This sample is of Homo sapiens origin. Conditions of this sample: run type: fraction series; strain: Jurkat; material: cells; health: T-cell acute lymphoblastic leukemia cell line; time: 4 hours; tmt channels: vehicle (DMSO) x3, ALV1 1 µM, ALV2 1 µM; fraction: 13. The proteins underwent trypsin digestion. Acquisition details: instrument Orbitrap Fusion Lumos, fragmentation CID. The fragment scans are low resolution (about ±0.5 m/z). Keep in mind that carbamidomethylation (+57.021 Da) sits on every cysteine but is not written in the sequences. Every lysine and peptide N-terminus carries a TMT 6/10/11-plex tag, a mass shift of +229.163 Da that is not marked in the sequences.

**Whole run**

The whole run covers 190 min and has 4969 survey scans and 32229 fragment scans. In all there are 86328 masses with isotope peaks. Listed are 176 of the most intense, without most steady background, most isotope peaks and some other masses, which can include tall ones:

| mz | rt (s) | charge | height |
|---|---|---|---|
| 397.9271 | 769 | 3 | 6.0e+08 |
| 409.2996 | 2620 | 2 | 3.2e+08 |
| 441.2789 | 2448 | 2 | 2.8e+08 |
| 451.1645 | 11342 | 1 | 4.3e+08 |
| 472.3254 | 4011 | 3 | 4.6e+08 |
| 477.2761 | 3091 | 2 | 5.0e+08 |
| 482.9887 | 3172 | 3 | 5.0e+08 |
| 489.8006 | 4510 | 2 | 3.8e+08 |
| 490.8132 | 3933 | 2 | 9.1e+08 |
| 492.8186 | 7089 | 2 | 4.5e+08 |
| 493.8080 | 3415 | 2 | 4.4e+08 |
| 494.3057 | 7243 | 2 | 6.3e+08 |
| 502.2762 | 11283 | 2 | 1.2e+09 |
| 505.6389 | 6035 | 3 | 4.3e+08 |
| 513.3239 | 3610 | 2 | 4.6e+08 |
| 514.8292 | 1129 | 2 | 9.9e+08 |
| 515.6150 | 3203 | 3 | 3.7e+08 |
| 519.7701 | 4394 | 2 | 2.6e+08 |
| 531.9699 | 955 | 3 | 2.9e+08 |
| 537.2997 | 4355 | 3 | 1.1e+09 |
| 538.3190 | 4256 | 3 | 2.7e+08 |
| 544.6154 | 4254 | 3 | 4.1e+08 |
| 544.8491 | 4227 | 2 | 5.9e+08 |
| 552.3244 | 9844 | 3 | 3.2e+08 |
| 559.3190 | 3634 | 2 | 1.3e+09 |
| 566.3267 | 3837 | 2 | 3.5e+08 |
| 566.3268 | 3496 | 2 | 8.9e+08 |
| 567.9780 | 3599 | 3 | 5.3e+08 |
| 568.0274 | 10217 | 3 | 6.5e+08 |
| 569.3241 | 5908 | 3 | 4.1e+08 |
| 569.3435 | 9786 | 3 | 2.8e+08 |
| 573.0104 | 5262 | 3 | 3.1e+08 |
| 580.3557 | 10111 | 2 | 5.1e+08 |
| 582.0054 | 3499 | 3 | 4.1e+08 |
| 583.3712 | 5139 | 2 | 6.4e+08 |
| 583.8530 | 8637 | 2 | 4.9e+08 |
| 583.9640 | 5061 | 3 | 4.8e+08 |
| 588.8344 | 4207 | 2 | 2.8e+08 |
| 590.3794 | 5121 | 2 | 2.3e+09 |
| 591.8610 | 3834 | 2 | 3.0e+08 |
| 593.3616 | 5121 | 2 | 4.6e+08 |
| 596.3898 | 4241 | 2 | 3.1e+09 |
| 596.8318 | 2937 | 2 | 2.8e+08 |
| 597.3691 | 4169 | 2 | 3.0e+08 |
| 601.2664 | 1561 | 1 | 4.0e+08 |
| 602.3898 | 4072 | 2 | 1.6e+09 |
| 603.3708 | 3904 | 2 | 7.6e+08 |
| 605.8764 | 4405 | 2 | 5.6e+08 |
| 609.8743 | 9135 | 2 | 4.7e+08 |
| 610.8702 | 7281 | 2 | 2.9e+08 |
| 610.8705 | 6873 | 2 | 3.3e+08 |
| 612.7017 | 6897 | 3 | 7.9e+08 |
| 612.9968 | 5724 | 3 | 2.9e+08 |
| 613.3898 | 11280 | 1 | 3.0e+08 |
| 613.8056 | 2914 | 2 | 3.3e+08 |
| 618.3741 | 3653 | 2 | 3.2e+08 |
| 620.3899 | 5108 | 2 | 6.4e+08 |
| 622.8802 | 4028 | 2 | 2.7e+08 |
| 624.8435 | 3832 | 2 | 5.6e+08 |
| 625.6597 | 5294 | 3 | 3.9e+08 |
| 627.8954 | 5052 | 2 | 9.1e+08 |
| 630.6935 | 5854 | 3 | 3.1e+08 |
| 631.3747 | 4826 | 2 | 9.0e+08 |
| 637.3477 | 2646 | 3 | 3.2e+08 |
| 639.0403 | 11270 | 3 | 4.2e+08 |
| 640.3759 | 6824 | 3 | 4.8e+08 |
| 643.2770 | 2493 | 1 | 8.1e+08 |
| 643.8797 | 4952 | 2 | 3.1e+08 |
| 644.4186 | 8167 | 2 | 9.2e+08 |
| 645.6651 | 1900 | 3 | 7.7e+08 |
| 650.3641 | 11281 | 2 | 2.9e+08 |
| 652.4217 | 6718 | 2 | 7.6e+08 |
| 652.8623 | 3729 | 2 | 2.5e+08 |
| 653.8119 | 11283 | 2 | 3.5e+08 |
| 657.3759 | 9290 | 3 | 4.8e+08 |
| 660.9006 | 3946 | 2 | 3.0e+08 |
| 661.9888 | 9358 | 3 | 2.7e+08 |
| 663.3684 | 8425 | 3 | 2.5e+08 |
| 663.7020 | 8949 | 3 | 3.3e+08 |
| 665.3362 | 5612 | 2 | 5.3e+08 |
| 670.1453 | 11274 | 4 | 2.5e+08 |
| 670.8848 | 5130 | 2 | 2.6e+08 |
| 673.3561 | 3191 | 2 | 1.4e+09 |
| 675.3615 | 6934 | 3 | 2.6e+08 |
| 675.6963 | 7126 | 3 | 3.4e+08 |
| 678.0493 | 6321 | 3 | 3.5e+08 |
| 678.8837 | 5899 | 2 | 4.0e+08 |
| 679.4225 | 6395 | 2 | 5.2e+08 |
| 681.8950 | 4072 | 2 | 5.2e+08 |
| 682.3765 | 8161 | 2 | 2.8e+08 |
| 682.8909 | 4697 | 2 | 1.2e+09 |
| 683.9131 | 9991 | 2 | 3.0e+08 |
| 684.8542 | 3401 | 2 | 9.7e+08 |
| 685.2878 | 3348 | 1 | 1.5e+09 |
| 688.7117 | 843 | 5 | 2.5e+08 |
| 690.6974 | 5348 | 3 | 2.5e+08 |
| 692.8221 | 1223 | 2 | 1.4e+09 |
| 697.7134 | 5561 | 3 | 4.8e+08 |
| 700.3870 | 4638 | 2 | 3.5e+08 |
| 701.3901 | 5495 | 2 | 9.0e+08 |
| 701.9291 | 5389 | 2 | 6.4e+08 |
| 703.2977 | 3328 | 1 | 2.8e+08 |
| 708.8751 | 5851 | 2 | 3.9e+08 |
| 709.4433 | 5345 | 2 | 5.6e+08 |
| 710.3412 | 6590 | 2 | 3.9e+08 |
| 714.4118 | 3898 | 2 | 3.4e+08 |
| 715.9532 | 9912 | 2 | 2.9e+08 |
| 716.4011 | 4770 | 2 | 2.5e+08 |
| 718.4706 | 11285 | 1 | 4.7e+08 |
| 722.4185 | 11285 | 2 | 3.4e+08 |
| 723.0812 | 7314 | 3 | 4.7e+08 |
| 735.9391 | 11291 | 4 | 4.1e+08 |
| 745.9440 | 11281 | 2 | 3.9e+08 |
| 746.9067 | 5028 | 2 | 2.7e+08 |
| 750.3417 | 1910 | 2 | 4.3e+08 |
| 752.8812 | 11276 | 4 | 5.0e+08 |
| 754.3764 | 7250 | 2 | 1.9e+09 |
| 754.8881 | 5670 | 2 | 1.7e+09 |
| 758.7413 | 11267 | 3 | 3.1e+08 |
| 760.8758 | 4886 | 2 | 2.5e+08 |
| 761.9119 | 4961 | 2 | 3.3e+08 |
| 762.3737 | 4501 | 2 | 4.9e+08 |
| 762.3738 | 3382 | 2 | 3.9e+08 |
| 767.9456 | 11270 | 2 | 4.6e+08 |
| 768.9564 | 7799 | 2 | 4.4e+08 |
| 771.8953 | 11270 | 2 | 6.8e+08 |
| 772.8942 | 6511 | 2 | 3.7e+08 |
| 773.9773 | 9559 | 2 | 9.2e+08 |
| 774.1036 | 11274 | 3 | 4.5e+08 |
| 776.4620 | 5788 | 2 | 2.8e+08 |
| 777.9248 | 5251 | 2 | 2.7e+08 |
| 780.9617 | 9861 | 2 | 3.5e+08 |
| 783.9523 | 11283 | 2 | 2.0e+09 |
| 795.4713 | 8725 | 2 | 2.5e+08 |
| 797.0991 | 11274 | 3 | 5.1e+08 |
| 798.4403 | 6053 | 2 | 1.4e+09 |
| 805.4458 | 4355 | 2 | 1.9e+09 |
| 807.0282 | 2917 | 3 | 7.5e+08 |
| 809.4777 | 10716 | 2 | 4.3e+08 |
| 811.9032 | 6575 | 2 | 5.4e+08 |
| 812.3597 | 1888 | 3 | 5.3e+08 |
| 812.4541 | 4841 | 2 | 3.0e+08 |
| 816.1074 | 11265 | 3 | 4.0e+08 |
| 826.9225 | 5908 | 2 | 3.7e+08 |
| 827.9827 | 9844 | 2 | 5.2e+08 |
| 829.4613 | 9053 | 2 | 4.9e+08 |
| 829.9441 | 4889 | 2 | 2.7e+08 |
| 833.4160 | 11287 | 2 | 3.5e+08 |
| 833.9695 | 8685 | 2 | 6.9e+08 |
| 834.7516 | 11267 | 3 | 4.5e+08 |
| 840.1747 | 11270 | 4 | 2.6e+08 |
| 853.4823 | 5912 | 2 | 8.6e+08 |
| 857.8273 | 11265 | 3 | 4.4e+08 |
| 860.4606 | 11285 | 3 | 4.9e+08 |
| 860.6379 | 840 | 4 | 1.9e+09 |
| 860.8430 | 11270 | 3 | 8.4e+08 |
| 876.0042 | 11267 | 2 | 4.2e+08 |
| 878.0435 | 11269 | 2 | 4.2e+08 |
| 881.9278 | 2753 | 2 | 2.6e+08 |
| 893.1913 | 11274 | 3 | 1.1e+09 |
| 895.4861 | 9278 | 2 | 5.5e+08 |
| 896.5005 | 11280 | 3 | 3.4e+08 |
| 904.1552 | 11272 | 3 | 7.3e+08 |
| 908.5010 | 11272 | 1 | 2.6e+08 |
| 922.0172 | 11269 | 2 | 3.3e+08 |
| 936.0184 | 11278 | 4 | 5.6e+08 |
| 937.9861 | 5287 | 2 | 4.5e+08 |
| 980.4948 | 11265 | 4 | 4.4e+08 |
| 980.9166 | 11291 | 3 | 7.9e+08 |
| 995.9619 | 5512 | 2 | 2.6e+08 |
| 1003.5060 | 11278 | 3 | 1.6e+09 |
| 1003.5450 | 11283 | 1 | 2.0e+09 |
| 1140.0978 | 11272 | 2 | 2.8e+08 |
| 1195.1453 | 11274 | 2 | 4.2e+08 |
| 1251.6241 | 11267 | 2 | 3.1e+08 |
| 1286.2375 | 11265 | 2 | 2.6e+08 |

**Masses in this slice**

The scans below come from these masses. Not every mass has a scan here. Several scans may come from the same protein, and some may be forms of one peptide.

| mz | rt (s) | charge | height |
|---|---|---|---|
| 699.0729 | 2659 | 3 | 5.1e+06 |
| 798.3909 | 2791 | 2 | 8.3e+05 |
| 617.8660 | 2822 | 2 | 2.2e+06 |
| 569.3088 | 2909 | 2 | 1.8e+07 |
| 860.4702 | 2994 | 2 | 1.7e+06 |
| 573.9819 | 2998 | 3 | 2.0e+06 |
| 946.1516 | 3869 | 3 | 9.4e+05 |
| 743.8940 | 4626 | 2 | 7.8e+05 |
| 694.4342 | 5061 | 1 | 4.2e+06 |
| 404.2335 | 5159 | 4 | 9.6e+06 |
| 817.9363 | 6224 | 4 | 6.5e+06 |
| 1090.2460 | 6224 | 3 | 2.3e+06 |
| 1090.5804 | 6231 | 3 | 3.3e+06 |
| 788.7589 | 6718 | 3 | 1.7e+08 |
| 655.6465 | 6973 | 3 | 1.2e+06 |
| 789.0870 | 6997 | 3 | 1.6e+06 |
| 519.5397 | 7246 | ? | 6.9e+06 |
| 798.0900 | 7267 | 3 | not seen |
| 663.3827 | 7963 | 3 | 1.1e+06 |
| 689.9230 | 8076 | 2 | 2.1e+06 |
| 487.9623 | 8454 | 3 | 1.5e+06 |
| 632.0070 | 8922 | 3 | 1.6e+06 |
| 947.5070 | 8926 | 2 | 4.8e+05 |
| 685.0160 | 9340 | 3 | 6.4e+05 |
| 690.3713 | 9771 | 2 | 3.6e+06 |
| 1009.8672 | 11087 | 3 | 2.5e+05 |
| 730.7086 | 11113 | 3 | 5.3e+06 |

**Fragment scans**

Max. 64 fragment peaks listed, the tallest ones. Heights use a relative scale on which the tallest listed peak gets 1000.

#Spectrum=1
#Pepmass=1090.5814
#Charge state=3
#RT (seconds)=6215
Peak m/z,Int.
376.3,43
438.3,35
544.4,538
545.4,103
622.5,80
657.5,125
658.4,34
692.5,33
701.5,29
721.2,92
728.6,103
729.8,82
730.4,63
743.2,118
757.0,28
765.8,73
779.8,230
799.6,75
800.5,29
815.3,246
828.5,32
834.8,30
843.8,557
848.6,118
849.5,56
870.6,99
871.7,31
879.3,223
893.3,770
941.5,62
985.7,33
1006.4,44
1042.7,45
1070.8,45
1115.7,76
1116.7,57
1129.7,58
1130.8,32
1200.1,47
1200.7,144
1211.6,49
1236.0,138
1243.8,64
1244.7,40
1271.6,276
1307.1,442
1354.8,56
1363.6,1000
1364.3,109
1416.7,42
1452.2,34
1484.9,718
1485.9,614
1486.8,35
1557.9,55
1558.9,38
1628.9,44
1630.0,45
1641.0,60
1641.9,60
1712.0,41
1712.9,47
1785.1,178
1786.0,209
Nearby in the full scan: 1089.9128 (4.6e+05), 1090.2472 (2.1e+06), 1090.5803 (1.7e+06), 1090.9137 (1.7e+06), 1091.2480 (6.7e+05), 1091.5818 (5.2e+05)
Peak assignments: y1 +K at 376.3; y3 +PA at 544.4; y4 +I at 657.5; y5 +A at 728.6; y6 +A at 799.6; y7 +A at 870.6; y8 +D at 985.7; y9 +G at 1042.7; y10 +S at 1129.7; y13 +PEE at 1484.9; y13 2+ at 743.2; y15 +GV at 1641.0; y16 +A at 1712.0; y24 2+ at 1211.6; y28 2+ at 1416.7; y29 2+ +A at 1452.2; b2 +HA at 438.3; b4 +PS at 622.5; b6 +PE at 848.6; b9 +PAV at 1115.7; b13 2+ at 730.4; b14 2+ +V at 779.8; b15 +A at 1630.0; b15 2+ at 815.3; b16 2+ +G at 843.8; b17 2+ +V at 893.3; b23 2+ at 1200.7; b24 2+ +A at 1236.0; b25 2+ +A at 1271.6; b26 2+ +A at 1307.1; b27 2+ +I at 1363.6; b5-H2O at 701.5; b27-H2O 2+ at 1354.8; y3 13C at 545.4; y4 13C at 658.4; y6 13C at 800.5; b6 13C at 849.5; y7 13C at 871.7; b9 13C at 1116.7; y10 13C at 1130.8; y13 13C at 1485.9; y15 13C at 1641.9; y16 13C at 1712.9
Ranking:
1) HAPSPEPAVQ[Deamidated]GTGVAGVPEESGDAAAIPAK: likely
2) HAPSPEPAVQGTGVAGVPEESGDAAAIPAK picked at isotope +1: long shot
A deamidated peptide is hard to tell from a heavier isotope of the unmodified one.

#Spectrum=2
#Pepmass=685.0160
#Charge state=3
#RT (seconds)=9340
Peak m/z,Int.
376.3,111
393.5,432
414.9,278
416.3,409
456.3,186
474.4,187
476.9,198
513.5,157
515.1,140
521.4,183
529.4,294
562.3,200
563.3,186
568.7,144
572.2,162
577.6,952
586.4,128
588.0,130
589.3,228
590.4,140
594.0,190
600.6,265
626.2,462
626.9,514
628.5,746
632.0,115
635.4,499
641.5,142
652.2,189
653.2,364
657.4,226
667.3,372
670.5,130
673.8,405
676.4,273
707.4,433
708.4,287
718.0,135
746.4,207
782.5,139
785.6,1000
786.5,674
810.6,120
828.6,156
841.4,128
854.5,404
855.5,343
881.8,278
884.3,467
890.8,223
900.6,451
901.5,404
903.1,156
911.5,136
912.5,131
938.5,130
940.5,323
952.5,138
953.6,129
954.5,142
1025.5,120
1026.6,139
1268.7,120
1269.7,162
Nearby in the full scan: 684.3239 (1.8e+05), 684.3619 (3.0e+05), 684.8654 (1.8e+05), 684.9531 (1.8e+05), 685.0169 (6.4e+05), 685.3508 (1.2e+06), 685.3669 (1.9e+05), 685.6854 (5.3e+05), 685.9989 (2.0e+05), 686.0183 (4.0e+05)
Peak assignments: y4 at 474.4; y5 +D at 589.3; y7 +PV at 785.6; y7 2+ at 393.5; y8 +D at 900.6; y9 2+ +Q at 515.1; y11 2+ +GN at 600.6; y12 2+ +F at 673.8; b2 +QY at 521.4; b3 +W at 707.4; b4 +F at 854.5; b5 +G at 911.5; b6 +N at 1025.5; b7 2+ +Q at 577.6; b8 +D at 1268.7; b13 2+ at 890.8; y6-H2O at 670.5; y4-H2O or b5 2+ at 456.3
Ranking:
1) QYWFGNQDPVDTVVR: near certain

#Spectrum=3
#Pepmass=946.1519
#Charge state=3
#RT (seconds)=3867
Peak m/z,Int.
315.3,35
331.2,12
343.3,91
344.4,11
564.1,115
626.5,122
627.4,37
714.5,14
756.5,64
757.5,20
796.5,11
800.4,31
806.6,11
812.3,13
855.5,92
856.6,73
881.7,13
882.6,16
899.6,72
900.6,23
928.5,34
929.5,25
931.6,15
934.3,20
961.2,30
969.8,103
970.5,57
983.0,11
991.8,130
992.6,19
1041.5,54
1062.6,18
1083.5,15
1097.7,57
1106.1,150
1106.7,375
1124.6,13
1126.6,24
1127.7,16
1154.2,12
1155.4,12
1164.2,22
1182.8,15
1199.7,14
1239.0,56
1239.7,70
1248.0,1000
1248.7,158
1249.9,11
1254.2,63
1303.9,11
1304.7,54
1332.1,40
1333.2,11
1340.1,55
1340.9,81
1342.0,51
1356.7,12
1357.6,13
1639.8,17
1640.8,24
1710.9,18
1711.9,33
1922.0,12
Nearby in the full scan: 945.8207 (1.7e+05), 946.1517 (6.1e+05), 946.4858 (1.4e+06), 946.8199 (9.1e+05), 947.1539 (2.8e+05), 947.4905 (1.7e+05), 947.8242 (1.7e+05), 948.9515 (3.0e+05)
Peak assignments: y7 at 756.5; y8 +V at 855.5; y9 +D at 970.5; y10 +R at 1126.6; y10 2+ at 564.1; y19 2+ at 969.8; y22 2+ +SSV at 1106.1; y25 2+ +PAD at 1248.0; b1 +L at 343.3; b4 +PAD at 626.5; b6 +SS at 800.4; b7 +V at 899.6; b17 2+ at 934.3; b18 2+ +D at 991.8; a1 at 315.3; b4 13C at 627.4; y7 13C at 757.5; b7 13C at 900.6; y10 13C at 1127.7
Ranking:
1) LPADSSVPQTGAANGDRDVPQAEVGR: near certain

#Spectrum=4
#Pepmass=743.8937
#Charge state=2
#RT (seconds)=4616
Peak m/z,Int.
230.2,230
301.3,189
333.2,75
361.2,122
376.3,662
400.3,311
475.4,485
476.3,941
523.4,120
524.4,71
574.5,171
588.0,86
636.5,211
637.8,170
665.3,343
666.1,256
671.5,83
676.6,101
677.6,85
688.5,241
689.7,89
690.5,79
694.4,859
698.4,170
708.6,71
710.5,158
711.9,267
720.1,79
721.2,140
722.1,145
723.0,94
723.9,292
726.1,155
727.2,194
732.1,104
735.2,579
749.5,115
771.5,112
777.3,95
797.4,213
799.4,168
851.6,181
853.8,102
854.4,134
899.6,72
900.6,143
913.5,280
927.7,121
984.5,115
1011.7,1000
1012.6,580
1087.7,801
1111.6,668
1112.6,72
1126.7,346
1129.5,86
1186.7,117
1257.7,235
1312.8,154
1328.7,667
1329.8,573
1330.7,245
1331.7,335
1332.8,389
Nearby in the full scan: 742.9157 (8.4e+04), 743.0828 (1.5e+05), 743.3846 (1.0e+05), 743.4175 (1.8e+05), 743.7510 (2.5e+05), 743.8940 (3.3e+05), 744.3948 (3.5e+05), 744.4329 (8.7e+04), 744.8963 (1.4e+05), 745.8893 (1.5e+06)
Peak assignments: y1 +K at 376.3; y2 +V at 475.4; y3 +V at 574.5; y4 +N at 688.5; y5 +Y at 851.6; y6 +C at 1011.7; y7 +D at 1126.7; b1 +M at 361.2; b2 +D at 476.3; b3 +C at 636.5; b4 +Y at 799.4; b5 +N at 913.5; b7 +VV at 1111.6; y4-NH3 at 671.5; a1 at 333.2; a6 at 984.5; parent-H2O 2+ at 735.2; b7 13C at 1112.6
Ranking:
1) MDCYNVVK: near certain

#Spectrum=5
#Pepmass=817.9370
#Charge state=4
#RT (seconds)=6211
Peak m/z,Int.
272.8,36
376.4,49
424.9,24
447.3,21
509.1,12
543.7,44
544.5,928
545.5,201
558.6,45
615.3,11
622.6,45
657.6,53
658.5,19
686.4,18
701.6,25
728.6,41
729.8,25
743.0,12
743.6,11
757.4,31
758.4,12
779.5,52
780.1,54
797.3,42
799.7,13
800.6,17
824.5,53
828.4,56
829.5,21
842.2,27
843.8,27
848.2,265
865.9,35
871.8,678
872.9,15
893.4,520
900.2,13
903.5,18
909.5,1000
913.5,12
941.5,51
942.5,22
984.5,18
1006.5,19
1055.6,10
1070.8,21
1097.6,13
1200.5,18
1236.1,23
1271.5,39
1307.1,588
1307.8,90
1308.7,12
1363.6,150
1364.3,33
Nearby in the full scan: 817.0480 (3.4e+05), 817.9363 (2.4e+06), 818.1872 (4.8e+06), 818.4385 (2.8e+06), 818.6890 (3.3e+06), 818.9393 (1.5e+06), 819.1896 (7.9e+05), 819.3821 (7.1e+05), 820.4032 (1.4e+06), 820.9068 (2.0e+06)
Peak assignments: y1 +K at 376.4; y2 +A at 447.3; y3 +P at 544.5; y3 2+ at 272.8; y4 +I at 657.6; y5 +A at 728.6; y6 +A at 799.7; b6 2+ at 424.9; b9 2+ +PAV at 558.6; b14 2+ at 779.5; b16 2+ +AG at 843.8; b17 2+ +V at 893.4; b18 2+ +P at 941.5; b20 2+ +EE at 1070.8; b25 2+ at 1271.5; b26 2+ +A at 1307.1; b27 2+ +I at 1363.6; y3 13C at 545.5; y4 13C at 658.5; y5 13C at 729.8
Ranking:
1) HAPSPEPAVQGTGVAGVPEESGDAAAIPAK: near certain

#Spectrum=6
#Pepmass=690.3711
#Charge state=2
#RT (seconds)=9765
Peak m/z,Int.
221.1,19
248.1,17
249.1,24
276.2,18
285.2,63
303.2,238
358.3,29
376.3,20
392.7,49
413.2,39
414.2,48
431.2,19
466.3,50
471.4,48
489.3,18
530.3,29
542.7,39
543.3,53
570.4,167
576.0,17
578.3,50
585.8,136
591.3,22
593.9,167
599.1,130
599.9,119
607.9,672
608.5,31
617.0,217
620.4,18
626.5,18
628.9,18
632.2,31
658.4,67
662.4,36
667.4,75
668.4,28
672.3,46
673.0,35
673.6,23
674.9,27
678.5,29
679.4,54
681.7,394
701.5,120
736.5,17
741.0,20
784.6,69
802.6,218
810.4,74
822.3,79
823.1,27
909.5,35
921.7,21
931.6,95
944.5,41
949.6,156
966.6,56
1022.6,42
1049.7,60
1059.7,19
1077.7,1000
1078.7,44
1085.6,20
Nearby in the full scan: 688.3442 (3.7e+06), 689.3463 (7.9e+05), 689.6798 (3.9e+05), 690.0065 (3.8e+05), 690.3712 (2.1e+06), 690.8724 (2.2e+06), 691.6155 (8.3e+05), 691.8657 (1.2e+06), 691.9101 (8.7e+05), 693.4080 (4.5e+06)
Peak assignments: y2 +HF at 303.2; y3 +Q at 431.2; y4 +F at 578.3; y5 +T at 679.4; y6 +M at 810.4; y7 +V at 909.5; y8 +L at 1022.6; b1 +Q at 358.3; b2 +L at 471.4; b3 +V at 570.4; b4 +M at 701.5; b5 +T at 802.6; b6 +F at 949.6; b7 +Q at 1077.7; b8 2+ +H at 607.9; y2-H2O at 285.2; y3-H2O at 413.2; y3-NH3 at 414.2; y5-NH3 at 662.4; b5-H2O at 784.6; b6-H2O at 931.6; b7-H2O at 1059.7; a7 at 1049.7; parent-H2O 2+ at 681.7; b7 13C at 1078.7
Ranking:
1) QLVMTFQHF: near certain

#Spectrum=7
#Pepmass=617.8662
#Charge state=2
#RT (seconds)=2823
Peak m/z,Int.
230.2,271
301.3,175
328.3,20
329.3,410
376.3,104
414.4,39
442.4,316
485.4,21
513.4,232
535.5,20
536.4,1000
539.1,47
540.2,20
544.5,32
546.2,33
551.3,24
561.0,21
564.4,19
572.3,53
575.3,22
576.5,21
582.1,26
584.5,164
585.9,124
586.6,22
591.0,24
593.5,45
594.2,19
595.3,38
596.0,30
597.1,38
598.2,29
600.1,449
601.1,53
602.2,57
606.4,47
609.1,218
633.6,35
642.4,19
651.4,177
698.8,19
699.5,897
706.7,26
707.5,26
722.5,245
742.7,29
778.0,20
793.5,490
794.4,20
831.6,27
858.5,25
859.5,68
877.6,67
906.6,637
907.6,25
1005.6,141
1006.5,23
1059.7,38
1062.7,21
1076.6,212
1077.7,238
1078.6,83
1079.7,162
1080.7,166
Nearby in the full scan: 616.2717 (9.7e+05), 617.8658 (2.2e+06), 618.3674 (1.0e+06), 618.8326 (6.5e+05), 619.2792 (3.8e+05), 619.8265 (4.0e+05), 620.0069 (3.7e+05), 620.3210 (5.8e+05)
Peak assignments: y1 +K at 376.3; y2 +C at 536.4; y3 +D at 651.4; y4 +A at 722.5; y5 +A at 793.5; y6 +I at 906.6; b1 +V at 329.3; b2 +I at 442.4; b3 +A at 513.4; b4 +A at 584.5; b5 +D at 699.5; b6 +C at 859.5; a1 at 301.3; a2 at 414.4; a3 at 485.4; parent-H2O 2+ at 609.1; y5 13C at 794.4; y6 13C at 907.6
Ranking:
1) VIAADCK: near certain

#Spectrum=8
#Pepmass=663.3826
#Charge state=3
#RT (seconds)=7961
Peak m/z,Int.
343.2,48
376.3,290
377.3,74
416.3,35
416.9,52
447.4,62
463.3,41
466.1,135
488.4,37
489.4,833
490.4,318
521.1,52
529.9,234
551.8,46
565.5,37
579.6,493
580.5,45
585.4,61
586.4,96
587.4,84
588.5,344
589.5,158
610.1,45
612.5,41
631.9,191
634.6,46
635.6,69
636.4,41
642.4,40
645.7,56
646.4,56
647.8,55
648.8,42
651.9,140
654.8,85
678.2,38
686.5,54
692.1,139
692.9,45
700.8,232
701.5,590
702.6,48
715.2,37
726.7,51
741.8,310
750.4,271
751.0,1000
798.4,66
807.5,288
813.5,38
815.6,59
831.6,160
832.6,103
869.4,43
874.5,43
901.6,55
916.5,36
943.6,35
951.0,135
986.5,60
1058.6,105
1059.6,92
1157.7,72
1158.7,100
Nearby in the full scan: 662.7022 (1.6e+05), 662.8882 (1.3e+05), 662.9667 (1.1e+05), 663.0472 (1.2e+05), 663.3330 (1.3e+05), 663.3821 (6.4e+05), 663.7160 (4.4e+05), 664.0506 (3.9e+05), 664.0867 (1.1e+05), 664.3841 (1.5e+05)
Peak assignments: y1 +K at 376.3; y2 +L at 489.4; y3 +V at 588.5; y6 +N[Deamidated]GA at 831.6; y6 2+ at 416.3; y7 2+ +V at 466.1; y10 2+ +EQD at 651.9; b3 +EIL at 585.4; b4 +T at 686.5; b6 +EQ at 943.6; b7 +D at 1058.6; b7 2+ at 529.9; b8 +V at 1157.7; b8 2+ at 579.6; b11 2+ +N[Deamidated]GA at 700.8; b12 2+ +V at 750.4; y6-H2O at 813.5; b11-H2O 2+ at 692.1; y1 13C at 377.3; y2 13C at 490.4; y3 13C at 589.5; y6 13C at 832.6
Ranking:
1) EILTEQDVN[Deamidated]GAVLK: very likely

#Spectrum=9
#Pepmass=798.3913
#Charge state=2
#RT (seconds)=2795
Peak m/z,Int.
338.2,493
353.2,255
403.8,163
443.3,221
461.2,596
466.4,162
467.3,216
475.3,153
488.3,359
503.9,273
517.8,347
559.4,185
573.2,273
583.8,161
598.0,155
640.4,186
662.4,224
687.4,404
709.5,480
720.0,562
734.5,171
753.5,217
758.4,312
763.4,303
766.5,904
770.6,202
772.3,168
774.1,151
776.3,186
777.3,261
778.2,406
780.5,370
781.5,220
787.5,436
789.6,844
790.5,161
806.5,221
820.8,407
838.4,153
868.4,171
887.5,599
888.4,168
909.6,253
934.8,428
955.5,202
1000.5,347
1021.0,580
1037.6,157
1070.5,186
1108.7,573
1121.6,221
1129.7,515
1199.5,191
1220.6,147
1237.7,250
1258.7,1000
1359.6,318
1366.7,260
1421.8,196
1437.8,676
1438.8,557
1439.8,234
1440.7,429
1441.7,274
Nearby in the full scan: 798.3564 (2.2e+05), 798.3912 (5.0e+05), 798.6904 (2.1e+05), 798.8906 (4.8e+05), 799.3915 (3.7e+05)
Peak assignments: nothing assigned
Ranking: no peptide assigned

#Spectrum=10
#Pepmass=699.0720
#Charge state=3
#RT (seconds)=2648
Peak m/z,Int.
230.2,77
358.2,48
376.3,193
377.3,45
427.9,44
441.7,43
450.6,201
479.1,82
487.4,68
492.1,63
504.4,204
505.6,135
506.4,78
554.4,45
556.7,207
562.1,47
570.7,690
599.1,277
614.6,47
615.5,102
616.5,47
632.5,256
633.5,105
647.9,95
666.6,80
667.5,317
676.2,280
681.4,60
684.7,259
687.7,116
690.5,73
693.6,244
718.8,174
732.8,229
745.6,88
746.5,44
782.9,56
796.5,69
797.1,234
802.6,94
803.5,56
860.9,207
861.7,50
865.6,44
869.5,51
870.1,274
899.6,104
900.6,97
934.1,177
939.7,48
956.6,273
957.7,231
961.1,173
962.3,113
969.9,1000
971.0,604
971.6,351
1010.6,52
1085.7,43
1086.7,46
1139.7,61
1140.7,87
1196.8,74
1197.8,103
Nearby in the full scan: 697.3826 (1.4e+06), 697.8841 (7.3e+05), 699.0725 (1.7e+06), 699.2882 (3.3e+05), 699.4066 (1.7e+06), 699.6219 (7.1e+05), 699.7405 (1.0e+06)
Peak assignments: y1 +K at 376.3; y2 +Q at 504.4; y3 +Q at 632.5; y4 +L at 745.6; y5 +G at 802.6; y6 +P at 899.6; y6 2+ at 450.6; y7 +G at 956.6; y7 2+ at 479.1; y8 +E at 1085.7; y14 2+ at 869.5; b1 +Q at 358.2; b7 at 1010.6; b8 +E at 1139.7; b8 2+ at 570.7; b9 +G at 1196.8; b9 2+ at 599.1; b11 2+ +PG at 676.2; b12 2+ +L at 732.8; b13 2+ +Q at 796.5; y2-NH3 at 487.4; y3-NH3 at 615.5; y7-NH3 at 939.7; b3-NH3 at 554.4; b6-NH3 at 865.6; y1 13C at 377.3; y3-NH3 13C at 616.5; y3 13C at 633.5; y4 13C at 746.5; y5 13C at 803.5
Ranking:
1) QGRPTLQEGPGLQQK: near certain

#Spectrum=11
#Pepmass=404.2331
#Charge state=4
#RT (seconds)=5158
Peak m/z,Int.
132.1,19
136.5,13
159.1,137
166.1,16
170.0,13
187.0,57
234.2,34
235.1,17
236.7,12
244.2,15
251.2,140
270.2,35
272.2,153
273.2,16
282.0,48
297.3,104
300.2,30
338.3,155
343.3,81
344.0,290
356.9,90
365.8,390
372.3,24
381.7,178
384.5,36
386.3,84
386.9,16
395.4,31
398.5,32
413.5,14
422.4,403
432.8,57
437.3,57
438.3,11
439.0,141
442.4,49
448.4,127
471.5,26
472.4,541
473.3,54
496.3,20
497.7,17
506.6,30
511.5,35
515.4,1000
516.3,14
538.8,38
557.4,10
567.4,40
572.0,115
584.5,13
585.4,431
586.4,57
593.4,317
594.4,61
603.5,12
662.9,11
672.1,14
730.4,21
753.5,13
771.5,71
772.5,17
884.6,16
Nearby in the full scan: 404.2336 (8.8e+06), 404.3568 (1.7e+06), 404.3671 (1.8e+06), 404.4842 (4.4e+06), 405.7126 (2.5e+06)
Peak assignments: y2 +PR at 272.2; y4 +SH at 496.3; y5 +P at 593.4; y5 2+ at 297.3; y6 +H at 730.4; y6 2+ at 365.8; y7 2+ +I at 422.4; y8 2+ +W at 515.4; y8 3+ at 344.0; y9 2+ +I at 572.0; y9 3+ at 381.7; b1 +L at 343.3; b2 +E at 472.4; b3 +I at 585.4; b4 +W at 771.5; b4 2+ at 386.3; b5 +I at 884.6; b6 2+ +H at 511.5; b9 3+ +PSH at 448.4; y6-H2O 2+ at 356.9; b3-H2O at 567.4; imm(W) at 159.1; b2 13C at 473.3; b3 13C at 586.4; b4 13C at 772.5
Ranking:
1) LEIWIHPSHPR: near certain

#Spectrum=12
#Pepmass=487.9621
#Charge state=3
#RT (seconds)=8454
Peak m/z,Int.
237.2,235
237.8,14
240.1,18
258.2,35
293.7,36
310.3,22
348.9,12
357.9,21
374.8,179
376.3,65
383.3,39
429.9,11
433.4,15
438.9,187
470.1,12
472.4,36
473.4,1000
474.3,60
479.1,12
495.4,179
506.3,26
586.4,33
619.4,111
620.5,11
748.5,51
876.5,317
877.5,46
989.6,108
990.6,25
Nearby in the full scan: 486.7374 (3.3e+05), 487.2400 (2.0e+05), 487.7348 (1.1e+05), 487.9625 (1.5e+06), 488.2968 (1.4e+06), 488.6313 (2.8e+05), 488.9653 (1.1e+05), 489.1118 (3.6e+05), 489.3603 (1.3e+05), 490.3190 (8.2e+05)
Peak assignments: y1 +K at 376.3; y2 +P at 473.4; y2 2+ at 237.2; y3 +L at 586.4; y3 2+ at 293.7; y4 2+ +Q at 357.9; b2 +EF at 506.3; b3 +L at 619.4; b3 2+ at 310.3; b4 +E at 748.5; b4 2+ at 374.8; b5 +Q at 876.5; b5 2+ at 438.9; b6 +L at 989.6; b6 2+ at 495.4; y2 13C at 474.3; b3 13C at 620.5; b5 13C at 877.5; b6 13C at 990.6
Ranking:
1) EFLEQLPK: near certain

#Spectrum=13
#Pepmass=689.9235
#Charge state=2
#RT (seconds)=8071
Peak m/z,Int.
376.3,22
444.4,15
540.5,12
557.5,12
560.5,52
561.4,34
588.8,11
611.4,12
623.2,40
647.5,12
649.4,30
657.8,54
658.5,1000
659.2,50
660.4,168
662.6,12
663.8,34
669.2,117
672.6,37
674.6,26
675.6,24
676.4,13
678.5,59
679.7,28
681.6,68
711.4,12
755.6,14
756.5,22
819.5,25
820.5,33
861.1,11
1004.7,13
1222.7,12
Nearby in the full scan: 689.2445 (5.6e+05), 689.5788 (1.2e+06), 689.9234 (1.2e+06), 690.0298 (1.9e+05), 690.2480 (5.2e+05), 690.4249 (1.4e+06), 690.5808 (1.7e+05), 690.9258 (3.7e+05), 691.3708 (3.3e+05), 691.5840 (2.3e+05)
Peak assignments: y1 +K at 376.3; y3 +AL at 560.5; b2 +TL at 444.4; b3 +L at 557.5; b5 +M[Oxidation]D at 819.5; y4-NH3 at 658.5
Ranking:
1) TLLM[Oxidation]DALK: near certain

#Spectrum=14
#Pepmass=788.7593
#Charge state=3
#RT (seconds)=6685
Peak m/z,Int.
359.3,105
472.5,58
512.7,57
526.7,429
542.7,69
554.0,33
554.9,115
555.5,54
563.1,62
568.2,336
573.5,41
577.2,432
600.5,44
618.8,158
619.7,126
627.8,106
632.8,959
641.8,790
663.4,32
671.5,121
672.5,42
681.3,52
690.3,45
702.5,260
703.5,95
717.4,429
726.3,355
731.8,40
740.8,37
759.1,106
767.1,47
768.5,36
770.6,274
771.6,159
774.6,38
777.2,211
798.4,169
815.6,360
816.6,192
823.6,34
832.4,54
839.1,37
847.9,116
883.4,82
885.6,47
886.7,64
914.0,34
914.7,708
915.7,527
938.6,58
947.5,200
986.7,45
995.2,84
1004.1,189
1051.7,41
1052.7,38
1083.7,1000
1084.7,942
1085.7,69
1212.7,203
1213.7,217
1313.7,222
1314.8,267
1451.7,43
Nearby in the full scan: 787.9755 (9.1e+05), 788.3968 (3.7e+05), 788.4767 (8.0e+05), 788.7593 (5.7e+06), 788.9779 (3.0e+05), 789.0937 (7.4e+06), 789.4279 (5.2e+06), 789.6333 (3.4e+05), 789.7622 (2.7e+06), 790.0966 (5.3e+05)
Peak assignments: y4 at 472.5; y5 +Q at 600.5; y6 +A at 671.5; y7 +V at 770.6; y8 +D at 885.6; y9 +T at 986.7; y10 +P at 1083.7; y10 2+ at 542.7; y11 +E at 1212.7; y12 +T at 1313.7; y13 2+ +H at 726.3; b3 +ETI at 573.5; b4 +E at 702.5; b5 +L at 815.6; b6 +V at 914.7; b7 +H at 1051.7; b7 2+ at 526.7; b8 2+ +T at 577.2; b9 2+ +E at 641.8; b12 2+ +PTD at 798.4; b13 2+ +V at 847.9; b14 2+ +A at 883.4; b15 2+ +Q at 947.5; b3-H2O at 555.5; b9-H2O 2+ at 632.8; a6 at 886.7; y3 or b1 at 359.3; y6 13C at 672.5; b4 13C at 703.5; y7 13C at 771.6; b5 13C at 816.6; b6 13C at 915.7
Ranking:
1) ETIELVHTEPTDVAQLPSR: near certain

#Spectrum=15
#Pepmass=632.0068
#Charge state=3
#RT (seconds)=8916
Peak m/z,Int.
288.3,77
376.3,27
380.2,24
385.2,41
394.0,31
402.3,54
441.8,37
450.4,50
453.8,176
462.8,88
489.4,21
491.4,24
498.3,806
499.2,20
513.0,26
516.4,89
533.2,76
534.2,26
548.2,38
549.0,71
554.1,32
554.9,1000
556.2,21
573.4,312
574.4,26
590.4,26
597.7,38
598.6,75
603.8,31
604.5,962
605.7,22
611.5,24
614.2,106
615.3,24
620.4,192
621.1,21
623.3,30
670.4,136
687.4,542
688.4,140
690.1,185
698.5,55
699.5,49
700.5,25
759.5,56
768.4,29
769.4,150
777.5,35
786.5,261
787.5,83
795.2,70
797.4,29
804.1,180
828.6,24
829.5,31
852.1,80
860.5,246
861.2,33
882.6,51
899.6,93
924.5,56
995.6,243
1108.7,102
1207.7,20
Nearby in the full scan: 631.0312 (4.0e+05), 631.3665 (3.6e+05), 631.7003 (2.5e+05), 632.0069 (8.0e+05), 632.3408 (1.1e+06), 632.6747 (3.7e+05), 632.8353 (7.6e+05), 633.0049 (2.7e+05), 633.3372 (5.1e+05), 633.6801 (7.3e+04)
Peak assignments: y2 +IR at 288.3; y3 +N at 402.3; y4 +N at 516.4; y5 +G at 573.4; y6 +N at 687.4; y7 +V at 786.5; y7 2+ at 394.0; y8 +L at 899.6; y8 2+ at 450.4; y14 2+ at 797.4; b5 at 777.5; b6 +F at 924.5; b6 2+ at 462.8; b7 +A at 995.6; b7 2+ at 498.3; b8 +L at 1108.7; b8 2+ at 554.9; b9 +V at 1207.7; b9 2+ at 604.5; b11 2+ +NG at 690.1; b13 2+ +NN at 804.1; b14 2+ +I at 860.5; y6-NH3 at 670.4; y7-NH3 at 769.4; b5-H2O at 759.5; y5 13C at 574.4; y6 13C at 688.4; y7 13C at 787.5
Ranking:
1) AM[Oxidation]ELSFALVNGNNIR: near certain

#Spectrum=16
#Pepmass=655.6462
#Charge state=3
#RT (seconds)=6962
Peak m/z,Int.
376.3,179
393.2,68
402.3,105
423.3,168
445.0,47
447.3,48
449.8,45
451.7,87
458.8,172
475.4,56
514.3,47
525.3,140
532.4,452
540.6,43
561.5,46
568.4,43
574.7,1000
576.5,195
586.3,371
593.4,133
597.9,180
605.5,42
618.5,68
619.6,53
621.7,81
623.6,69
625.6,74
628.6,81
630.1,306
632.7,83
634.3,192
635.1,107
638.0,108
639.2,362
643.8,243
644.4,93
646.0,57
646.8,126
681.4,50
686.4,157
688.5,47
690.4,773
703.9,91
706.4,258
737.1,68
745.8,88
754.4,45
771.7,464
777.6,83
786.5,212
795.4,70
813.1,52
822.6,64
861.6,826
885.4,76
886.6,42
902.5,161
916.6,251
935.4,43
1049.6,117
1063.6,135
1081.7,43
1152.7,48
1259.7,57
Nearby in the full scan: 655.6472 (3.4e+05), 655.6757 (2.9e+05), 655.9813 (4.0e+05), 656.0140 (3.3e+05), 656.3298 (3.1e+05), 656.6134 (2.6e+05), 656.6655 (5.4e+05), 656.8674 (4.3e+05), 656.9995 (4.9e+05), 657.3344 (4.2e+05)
Peak assignments: y3 +TM[Oxidation]R at 423.3; y4 +Y at 586.3; y7 +MNA at 902.5; y7 2+ at 451.7; y8 +F at 1049.6; y8 2+ at 525.3; y10 +PL at 1259.7; y10 2+ at 630.1; b4 at 706.4; b5 2+ +P at 402.3; b6 +L at 916.6; b6 2+ at 458.8; b7 +F at 1063.6; b7 2+ at 532.4; b8 2+ +M at 597.9; b10 2+ +NA at 690.4; b11 2+ +Y at 771.7; b12 2+ +T at 822.6; y4-H2O at 568.4; y6-NH3 at 754.4; y7-NH3 at 885.4; b9-H2O 2+ at 646.0
Ranking:
1) SQCTPLFMNAYTM[Oxidation]R: near certain

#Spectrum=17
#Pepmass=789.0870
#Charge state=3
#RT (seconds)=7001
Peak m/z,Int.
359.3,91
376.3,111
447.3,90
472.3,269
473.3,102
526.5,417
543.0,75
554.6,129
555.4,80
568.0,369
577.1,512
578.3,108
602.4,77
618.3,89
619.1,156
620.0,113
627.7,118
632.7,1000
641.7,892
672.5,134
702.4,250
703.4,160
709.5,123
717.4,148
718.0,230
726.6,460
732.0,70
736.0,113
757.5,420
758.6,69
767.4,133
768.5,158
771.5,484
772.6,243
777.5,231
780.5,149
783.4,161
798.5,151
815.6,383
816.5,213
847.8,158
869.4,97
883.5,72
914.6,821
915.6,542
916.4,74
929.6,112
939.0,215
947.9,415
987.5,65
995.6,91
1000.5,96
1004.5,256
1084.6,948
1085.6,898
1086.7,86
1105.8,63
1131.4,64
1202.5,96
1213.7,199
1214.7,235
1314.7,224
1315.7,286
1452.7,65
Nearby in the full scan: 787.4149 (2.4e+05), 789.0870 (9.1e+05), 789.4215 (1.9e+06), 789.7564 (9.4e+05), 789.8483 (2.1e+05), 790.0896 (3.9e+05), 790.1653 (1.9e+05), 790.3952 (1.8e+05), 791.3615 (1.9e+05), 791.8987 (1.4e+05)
Relative to scan 14, the neutral mass is about 0.98 Da heavier. The peaks in common include scan 14's b7 2+, b8 2+, b9 2+, b13 2+, b15 2+, y4, y10 2+ and y13 2+.
Peak assignments: y4 at 472.3; y6 +AQ[Deamidated] at 672.5; y7 +V at 771.5; y9 +TD at 987.5; y10 +P at 1084.6; y10 2+ at 543.0; y11 +E at 1213.7; y12 +T at 1314.7; y13 2+ +H at 726.6; b4 at 702.4; b5 +L at 815.6; b6 +V at 914.6; b7 2+ +H at 526.5; b8 2+ +T at 577.1; b9 2+ +E at 641.7; b13 2+ at 847.8; b15 2+ +AQ[Deamidated] at 947.9; b9-H2O 2+ at 632.7; y3 or b1 at 359.3; parent-H2O 3+ at 783.4; y4 13C at 473.3; y7 13C at 772.6; b5 13C at 816.5; b6 13C at 915.6
Ranking:
1) ETIELVHTEPTDVAQ[Deamidated]LPSR: very likely

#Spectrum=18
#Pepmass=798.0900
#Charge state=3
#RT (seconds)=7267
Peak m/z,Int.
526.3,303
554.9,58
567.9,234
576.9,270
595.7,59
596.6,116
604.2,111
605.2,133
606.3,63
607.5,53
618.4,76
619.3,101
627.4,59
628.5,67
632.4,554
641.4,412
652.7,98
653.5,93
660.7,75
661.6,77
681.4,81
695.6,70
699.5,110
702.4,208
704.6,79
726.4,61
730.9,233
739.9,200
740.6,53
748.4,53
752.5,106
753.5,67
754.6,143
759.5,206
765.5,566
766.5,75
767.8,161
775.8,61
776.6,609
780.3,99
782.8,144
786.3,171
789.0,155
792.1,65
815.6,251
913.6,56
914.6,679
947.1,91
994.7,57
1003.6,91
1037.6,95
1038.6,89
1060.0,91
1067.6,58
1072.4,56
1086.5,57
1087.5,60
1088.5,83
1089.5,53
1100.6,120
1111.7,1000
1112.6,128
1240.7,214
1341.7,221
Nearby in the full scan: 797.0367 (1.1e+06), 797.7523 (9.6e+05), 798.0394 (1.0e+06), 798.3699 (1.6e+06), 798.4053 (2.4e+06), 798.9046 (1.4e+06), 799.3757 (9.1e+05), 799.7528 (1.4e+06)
Against scan 14, the neutral mass is about 27.99 Da heavier. Shared peaks include that scan's b4, b5, b6, b7 2+, b8 2+, b9 2+ and b15 2+. Moved by the same mass: scan 14's y5 to 628.5, y6 to 699.5, y8 to 913.6, y10 to 1111.7, y11 to 1240.7.
Peak assignments: y5 at 628.5; y6 +A at 699.5; y8 +DV at 913.6; y10 +PT at 1111.7; y11 +E at 1240.7; y12 +T at 1341.7; y13 2+ +H at 739.9; b4 at 702.4; b5 +L at 815.6; b6 +V at 914.6; b7 2+ +H at 526.3; b8 2+ +T at 576.9; b9 2+ +E at 641.4; b15 2+ at 947.1; b16 2+ +L at 1003.6; b9-H2O 2+ at 632.4; b12-H2O 2+ at 789.0; b16-H2O 2+ at 994.7; y10 13C at 1112.6
Ranking:
1) ETIELVHTEPTDVAQLPS[Formyl]R: very likely

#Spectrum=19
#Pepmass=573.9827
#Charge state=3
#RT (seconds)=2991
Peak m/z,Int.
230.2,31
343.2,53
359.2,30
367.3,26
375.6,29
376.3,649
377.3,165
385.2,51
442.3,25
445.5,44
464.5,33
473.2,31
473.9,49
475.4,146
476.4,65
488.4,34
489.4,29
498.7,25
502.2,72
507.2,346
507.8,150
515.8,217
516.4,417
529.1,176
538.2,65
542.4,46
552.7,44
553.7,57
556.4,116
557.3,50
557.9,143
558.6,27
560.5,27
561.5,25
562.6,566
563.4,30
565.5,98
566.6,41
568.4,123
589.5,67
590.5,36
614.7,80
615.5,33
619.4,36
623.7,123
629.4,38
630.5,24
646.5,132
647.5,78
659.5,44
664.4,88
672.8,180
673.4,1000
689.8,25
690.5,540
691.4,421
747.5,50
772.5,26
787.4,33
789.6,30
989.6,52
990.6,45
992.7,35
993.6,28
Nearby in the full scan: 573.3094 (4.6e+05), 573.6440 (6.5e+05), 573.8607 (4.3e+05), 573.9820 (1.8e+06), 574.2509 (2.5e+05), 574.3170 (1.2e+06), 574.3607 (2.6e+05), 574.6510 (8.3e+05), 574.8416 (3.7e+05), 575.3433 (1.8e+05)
Peak assignments: y1 +K at 376.3; y2 +V at 475.4; y3 +N at 589.5; y4 +G at 646.5; y8 2+ at 515.8; b3 +EPY at 619.4; b4 +A at 690.5; b10 2+ at 623.7; y4-NH3 at 629.4; b8-H2O 2+ at 529.1; parent-H2O 3+ at 568.4; y1 13C at 377.3
Ranking:
1) EPYAPGTEGNVK: near certain

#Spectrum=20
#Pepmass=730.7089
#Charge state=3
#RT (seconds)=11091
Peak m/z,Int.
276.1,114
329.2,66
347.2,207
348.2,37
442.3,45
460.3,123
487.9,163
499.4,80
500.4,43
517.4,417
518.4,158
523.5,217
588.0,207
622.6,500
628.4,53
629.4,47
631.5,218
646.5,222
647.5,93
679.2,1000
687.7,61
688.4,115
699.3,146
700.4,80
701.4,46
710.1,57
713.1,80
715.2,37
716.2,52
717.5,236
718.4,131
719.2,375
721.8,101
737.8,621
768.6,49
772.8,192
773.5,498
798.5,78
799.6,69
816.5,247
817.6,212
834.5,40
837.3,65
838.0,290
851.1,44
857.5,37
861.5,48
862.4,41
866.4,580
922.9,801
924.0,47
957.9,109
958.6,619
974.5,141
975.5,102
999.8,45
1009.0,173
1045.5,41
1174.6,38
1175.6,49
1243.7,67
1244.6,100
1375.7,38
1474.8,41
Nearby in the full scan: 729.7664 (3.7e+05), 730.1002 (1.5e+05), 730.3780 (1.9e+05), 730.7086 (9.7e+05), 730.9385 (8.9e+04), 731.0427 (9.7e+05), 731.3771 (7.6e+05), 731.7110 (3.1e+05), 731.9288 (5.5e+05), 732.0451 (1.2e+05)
Peak assignments: nothing assigned
Ranking: unidentified

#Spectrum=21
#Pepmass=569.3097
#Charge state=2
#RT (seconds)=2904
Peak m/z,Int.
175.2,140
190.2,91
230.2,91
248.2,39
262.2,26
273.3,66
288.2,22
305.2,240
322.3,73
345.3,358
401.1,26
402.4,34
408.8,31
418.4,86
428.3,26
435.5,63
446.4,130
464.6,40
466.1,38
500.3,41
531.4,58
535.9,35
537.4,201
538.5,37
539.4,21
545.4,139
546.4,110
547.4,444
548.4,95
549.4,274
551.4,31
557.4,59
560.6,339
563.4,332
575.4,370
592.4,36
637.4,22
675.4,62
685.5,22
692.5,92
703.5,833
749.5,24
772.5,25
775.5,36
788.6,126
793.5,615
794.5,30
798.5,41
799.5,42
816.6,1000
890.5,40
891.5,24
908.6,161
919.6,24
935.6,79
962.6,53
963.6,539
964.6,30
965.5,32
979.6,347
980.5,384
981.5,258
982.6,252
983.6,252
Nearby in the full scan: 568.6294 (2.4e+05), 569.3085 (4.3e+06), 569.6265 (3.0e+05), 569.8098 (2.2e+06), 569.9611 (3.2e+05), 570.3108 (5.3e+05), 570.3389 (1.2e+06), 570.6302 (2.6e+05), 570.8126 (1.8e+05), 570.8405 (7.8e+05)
Peak assignments: y1 +R at 175.2; y2 +F at 322.3; y3 +I at 435.5; y4 +Q at 563.4; y5 +E at 692.5; y6 +T at 793.5; b1 +D at 345.3; b2 +T at 446.4; b3 +E at 575.4; b4 +Q at 703.5; b5 +I at 816.6; b6 +F at 963.6; y2-NH3 at 305.2; y4-H2O at 545.4; y6-H2O at 775.5; b2-H2O at 428.3; b3-H2O at 557.4; b4-H2O at 685.5; b5-H2O at 798.5; b5-NH3 at 799.5; a3 at 547.4; a5 at 788.6; a6 at 935.6; a2 or y3-NH3 at 418.4; parent-H2O 2+ at 560.6; y6 13C at 794.5; b6 13C at 964.6
Ranking:
1) DTEQIFR: near certain

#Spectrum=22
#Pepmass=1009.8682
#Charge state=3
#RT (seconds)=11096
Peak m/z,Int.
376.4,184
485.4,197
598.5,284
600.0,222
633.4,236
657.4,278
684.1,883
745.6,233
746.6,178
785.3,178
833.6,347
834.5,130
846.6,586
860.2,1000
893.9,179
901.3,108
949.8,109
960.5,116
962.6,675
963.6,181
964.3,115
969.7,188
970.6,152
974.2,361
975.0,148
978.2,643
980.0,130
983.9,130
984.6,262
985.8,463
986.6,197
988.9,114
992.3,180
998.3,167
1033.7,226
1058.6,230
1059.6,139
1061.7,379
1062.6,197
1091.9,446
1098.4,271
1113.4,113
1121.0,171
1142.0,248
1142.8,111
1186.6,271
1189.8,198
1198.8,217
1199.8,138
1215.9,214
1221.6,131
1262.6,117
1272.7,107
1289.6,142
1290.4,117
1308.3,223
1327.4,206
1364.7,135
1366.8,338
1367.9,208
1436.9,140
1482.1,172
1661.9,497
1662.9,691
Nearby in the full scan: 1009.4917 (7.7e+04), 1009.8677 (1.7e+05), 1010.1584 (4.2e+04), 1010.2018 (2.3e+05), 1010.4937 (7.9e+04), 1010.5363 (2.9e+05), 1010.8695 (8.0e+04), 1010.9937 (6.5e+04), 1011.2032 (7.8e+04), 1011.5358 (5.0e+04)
Peak assignments: y1 +K at 376.4; y3 +QE at 633.4; y4 +L at 746.6; y5 +S at 833.6; y6 +E at 962.6; y7 +V at 1061.7; y8 +H at 1198.8; y8 2+ at 600.0; y10 +PA at 1366.8; y10 2+ at 684.1; y12 2+ +SD at 785.3; y16 2+ at 985.8; y16 3+ at 657.4; y18 2+ +PD at 1091.9; y20 2+ +FT at 1215.9; b3 +AIA at 485.4; b4 +L at 598.5; b5 +F at 745.6; b6 +T at 846.6; b8 +PD at 1058.6; b14 at 1661.9; b18 2+ at 1033.7; b19 2+ +E at 1098.4; b20 2+ or y19 2+ at 1142.0; y5 13C at 834.5; y6 13C at 963.6; b8 13C at 1059.6; y7 13C at 1062.6; y8 13C at 1199.8; y10 13C at 1367.9
Ranking:
1) AIALFTPDACGLSDPAHVESLQEK: near certain

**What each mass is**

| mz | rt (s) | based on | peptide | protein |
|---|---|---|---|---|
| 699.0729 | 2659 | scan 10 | QGRPTLQEGPGLQQK | TBC1D22A |
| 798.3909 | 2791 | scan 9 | not assigned | - |
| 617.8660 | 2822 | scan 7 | VIAADCK | SMG6 |
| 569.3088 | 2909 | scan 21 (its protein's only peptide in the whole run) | DTEQIFR | PRKCQ (rests on one peptide) |
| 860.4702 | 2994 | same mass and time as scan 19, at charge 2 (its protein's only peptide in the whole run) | EPYAPGTEGNVK | ZBTB11 (rests on one peptide) |
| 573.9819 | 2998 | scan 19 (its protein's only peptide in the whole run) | EPYAPGTEGNVK | ZBTB11 (rests on one peptide) |
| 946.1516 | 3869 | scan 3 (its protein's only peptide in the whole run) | LPADSSVPQTGAANGDRDVPQAEVGR | EID2 (rests on one peptide) |
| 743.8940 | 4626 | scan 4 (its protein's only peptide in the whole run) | MDCYNVVK | KLHL7 (rests on one peptide) |
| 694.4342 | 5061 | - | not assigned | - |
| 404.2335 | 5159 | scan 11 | LEIWIHPSHPR | SMG6 |
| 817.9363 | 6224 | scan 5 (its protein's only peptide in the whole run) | HAPSPEPAVQGTGVAGVPEESGDAAAIPAK | UNG (rests on one peptide) |
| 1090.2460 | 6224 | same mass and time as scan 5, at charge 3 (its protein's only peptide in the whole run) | HAPSPEPAVQGTGVAGVPEESGDAAAIPAK | UNG (rests on one peptide) |
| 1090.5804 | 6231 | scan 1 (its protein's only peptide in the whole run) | HAPSPEPAVQ[Deamidated]GTGVAGVPEESGDAAAIPAK (uncertain) | UNG (rests on one peptide) |
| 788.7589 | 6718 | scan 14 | ETIELVHTEPTDVAQLPSR | TWF2 |
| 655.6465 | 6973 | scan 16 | SQCTPLFMNAYTM[Oxidation]R | APIP |
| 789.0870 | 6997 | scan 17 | ETIELVHTEPTDVAQ[Deamidated]LPSR | TWF2 |
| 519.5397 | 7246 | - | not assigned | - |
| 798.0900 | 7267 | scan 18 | ETIELVHTEPTDVAQLPS[Formyl]R | TWF2 |
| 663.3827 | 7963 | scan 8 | EILTEQDVN[Deamidated]GAVLK | SAMD9 |
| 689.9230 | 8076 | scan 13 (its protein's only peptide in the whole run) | TLLM[Oxidation]DALK | METTL16 (rests on one peptide) |
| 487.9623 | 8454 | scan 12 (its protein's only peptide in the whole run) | EFLEQLPK | MIS18BP1 (rests on one peptide) |
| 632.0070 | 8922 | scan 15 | AM[Oxidation]ELSFALVNGNNIR | AP1G1 |
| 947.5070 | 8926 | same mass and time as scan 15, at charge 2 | AM[Oxidation]ELSFALVNGNNIR | AP1G1 |
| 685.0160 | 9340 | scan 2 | QYWFGNQDPVDTVVR | ZFYVE1 |
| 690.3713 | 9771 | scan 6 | QLVMTFQHF | SMYD3 |
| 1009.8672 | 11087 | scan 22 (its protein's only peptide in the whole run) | AIALFTPDACGLSDPAHVESLQEK | NR2F6 (rests on one peptide) |
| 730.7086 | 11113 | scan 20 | not assigned | - |

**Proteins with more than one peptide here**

- Scans 7 and 11: 2 peptides of Telomerase-binding protein EST1A (SMG6, Q86US8). These scans cover residues 853-863 and 1120-1126 of its 1419 residues.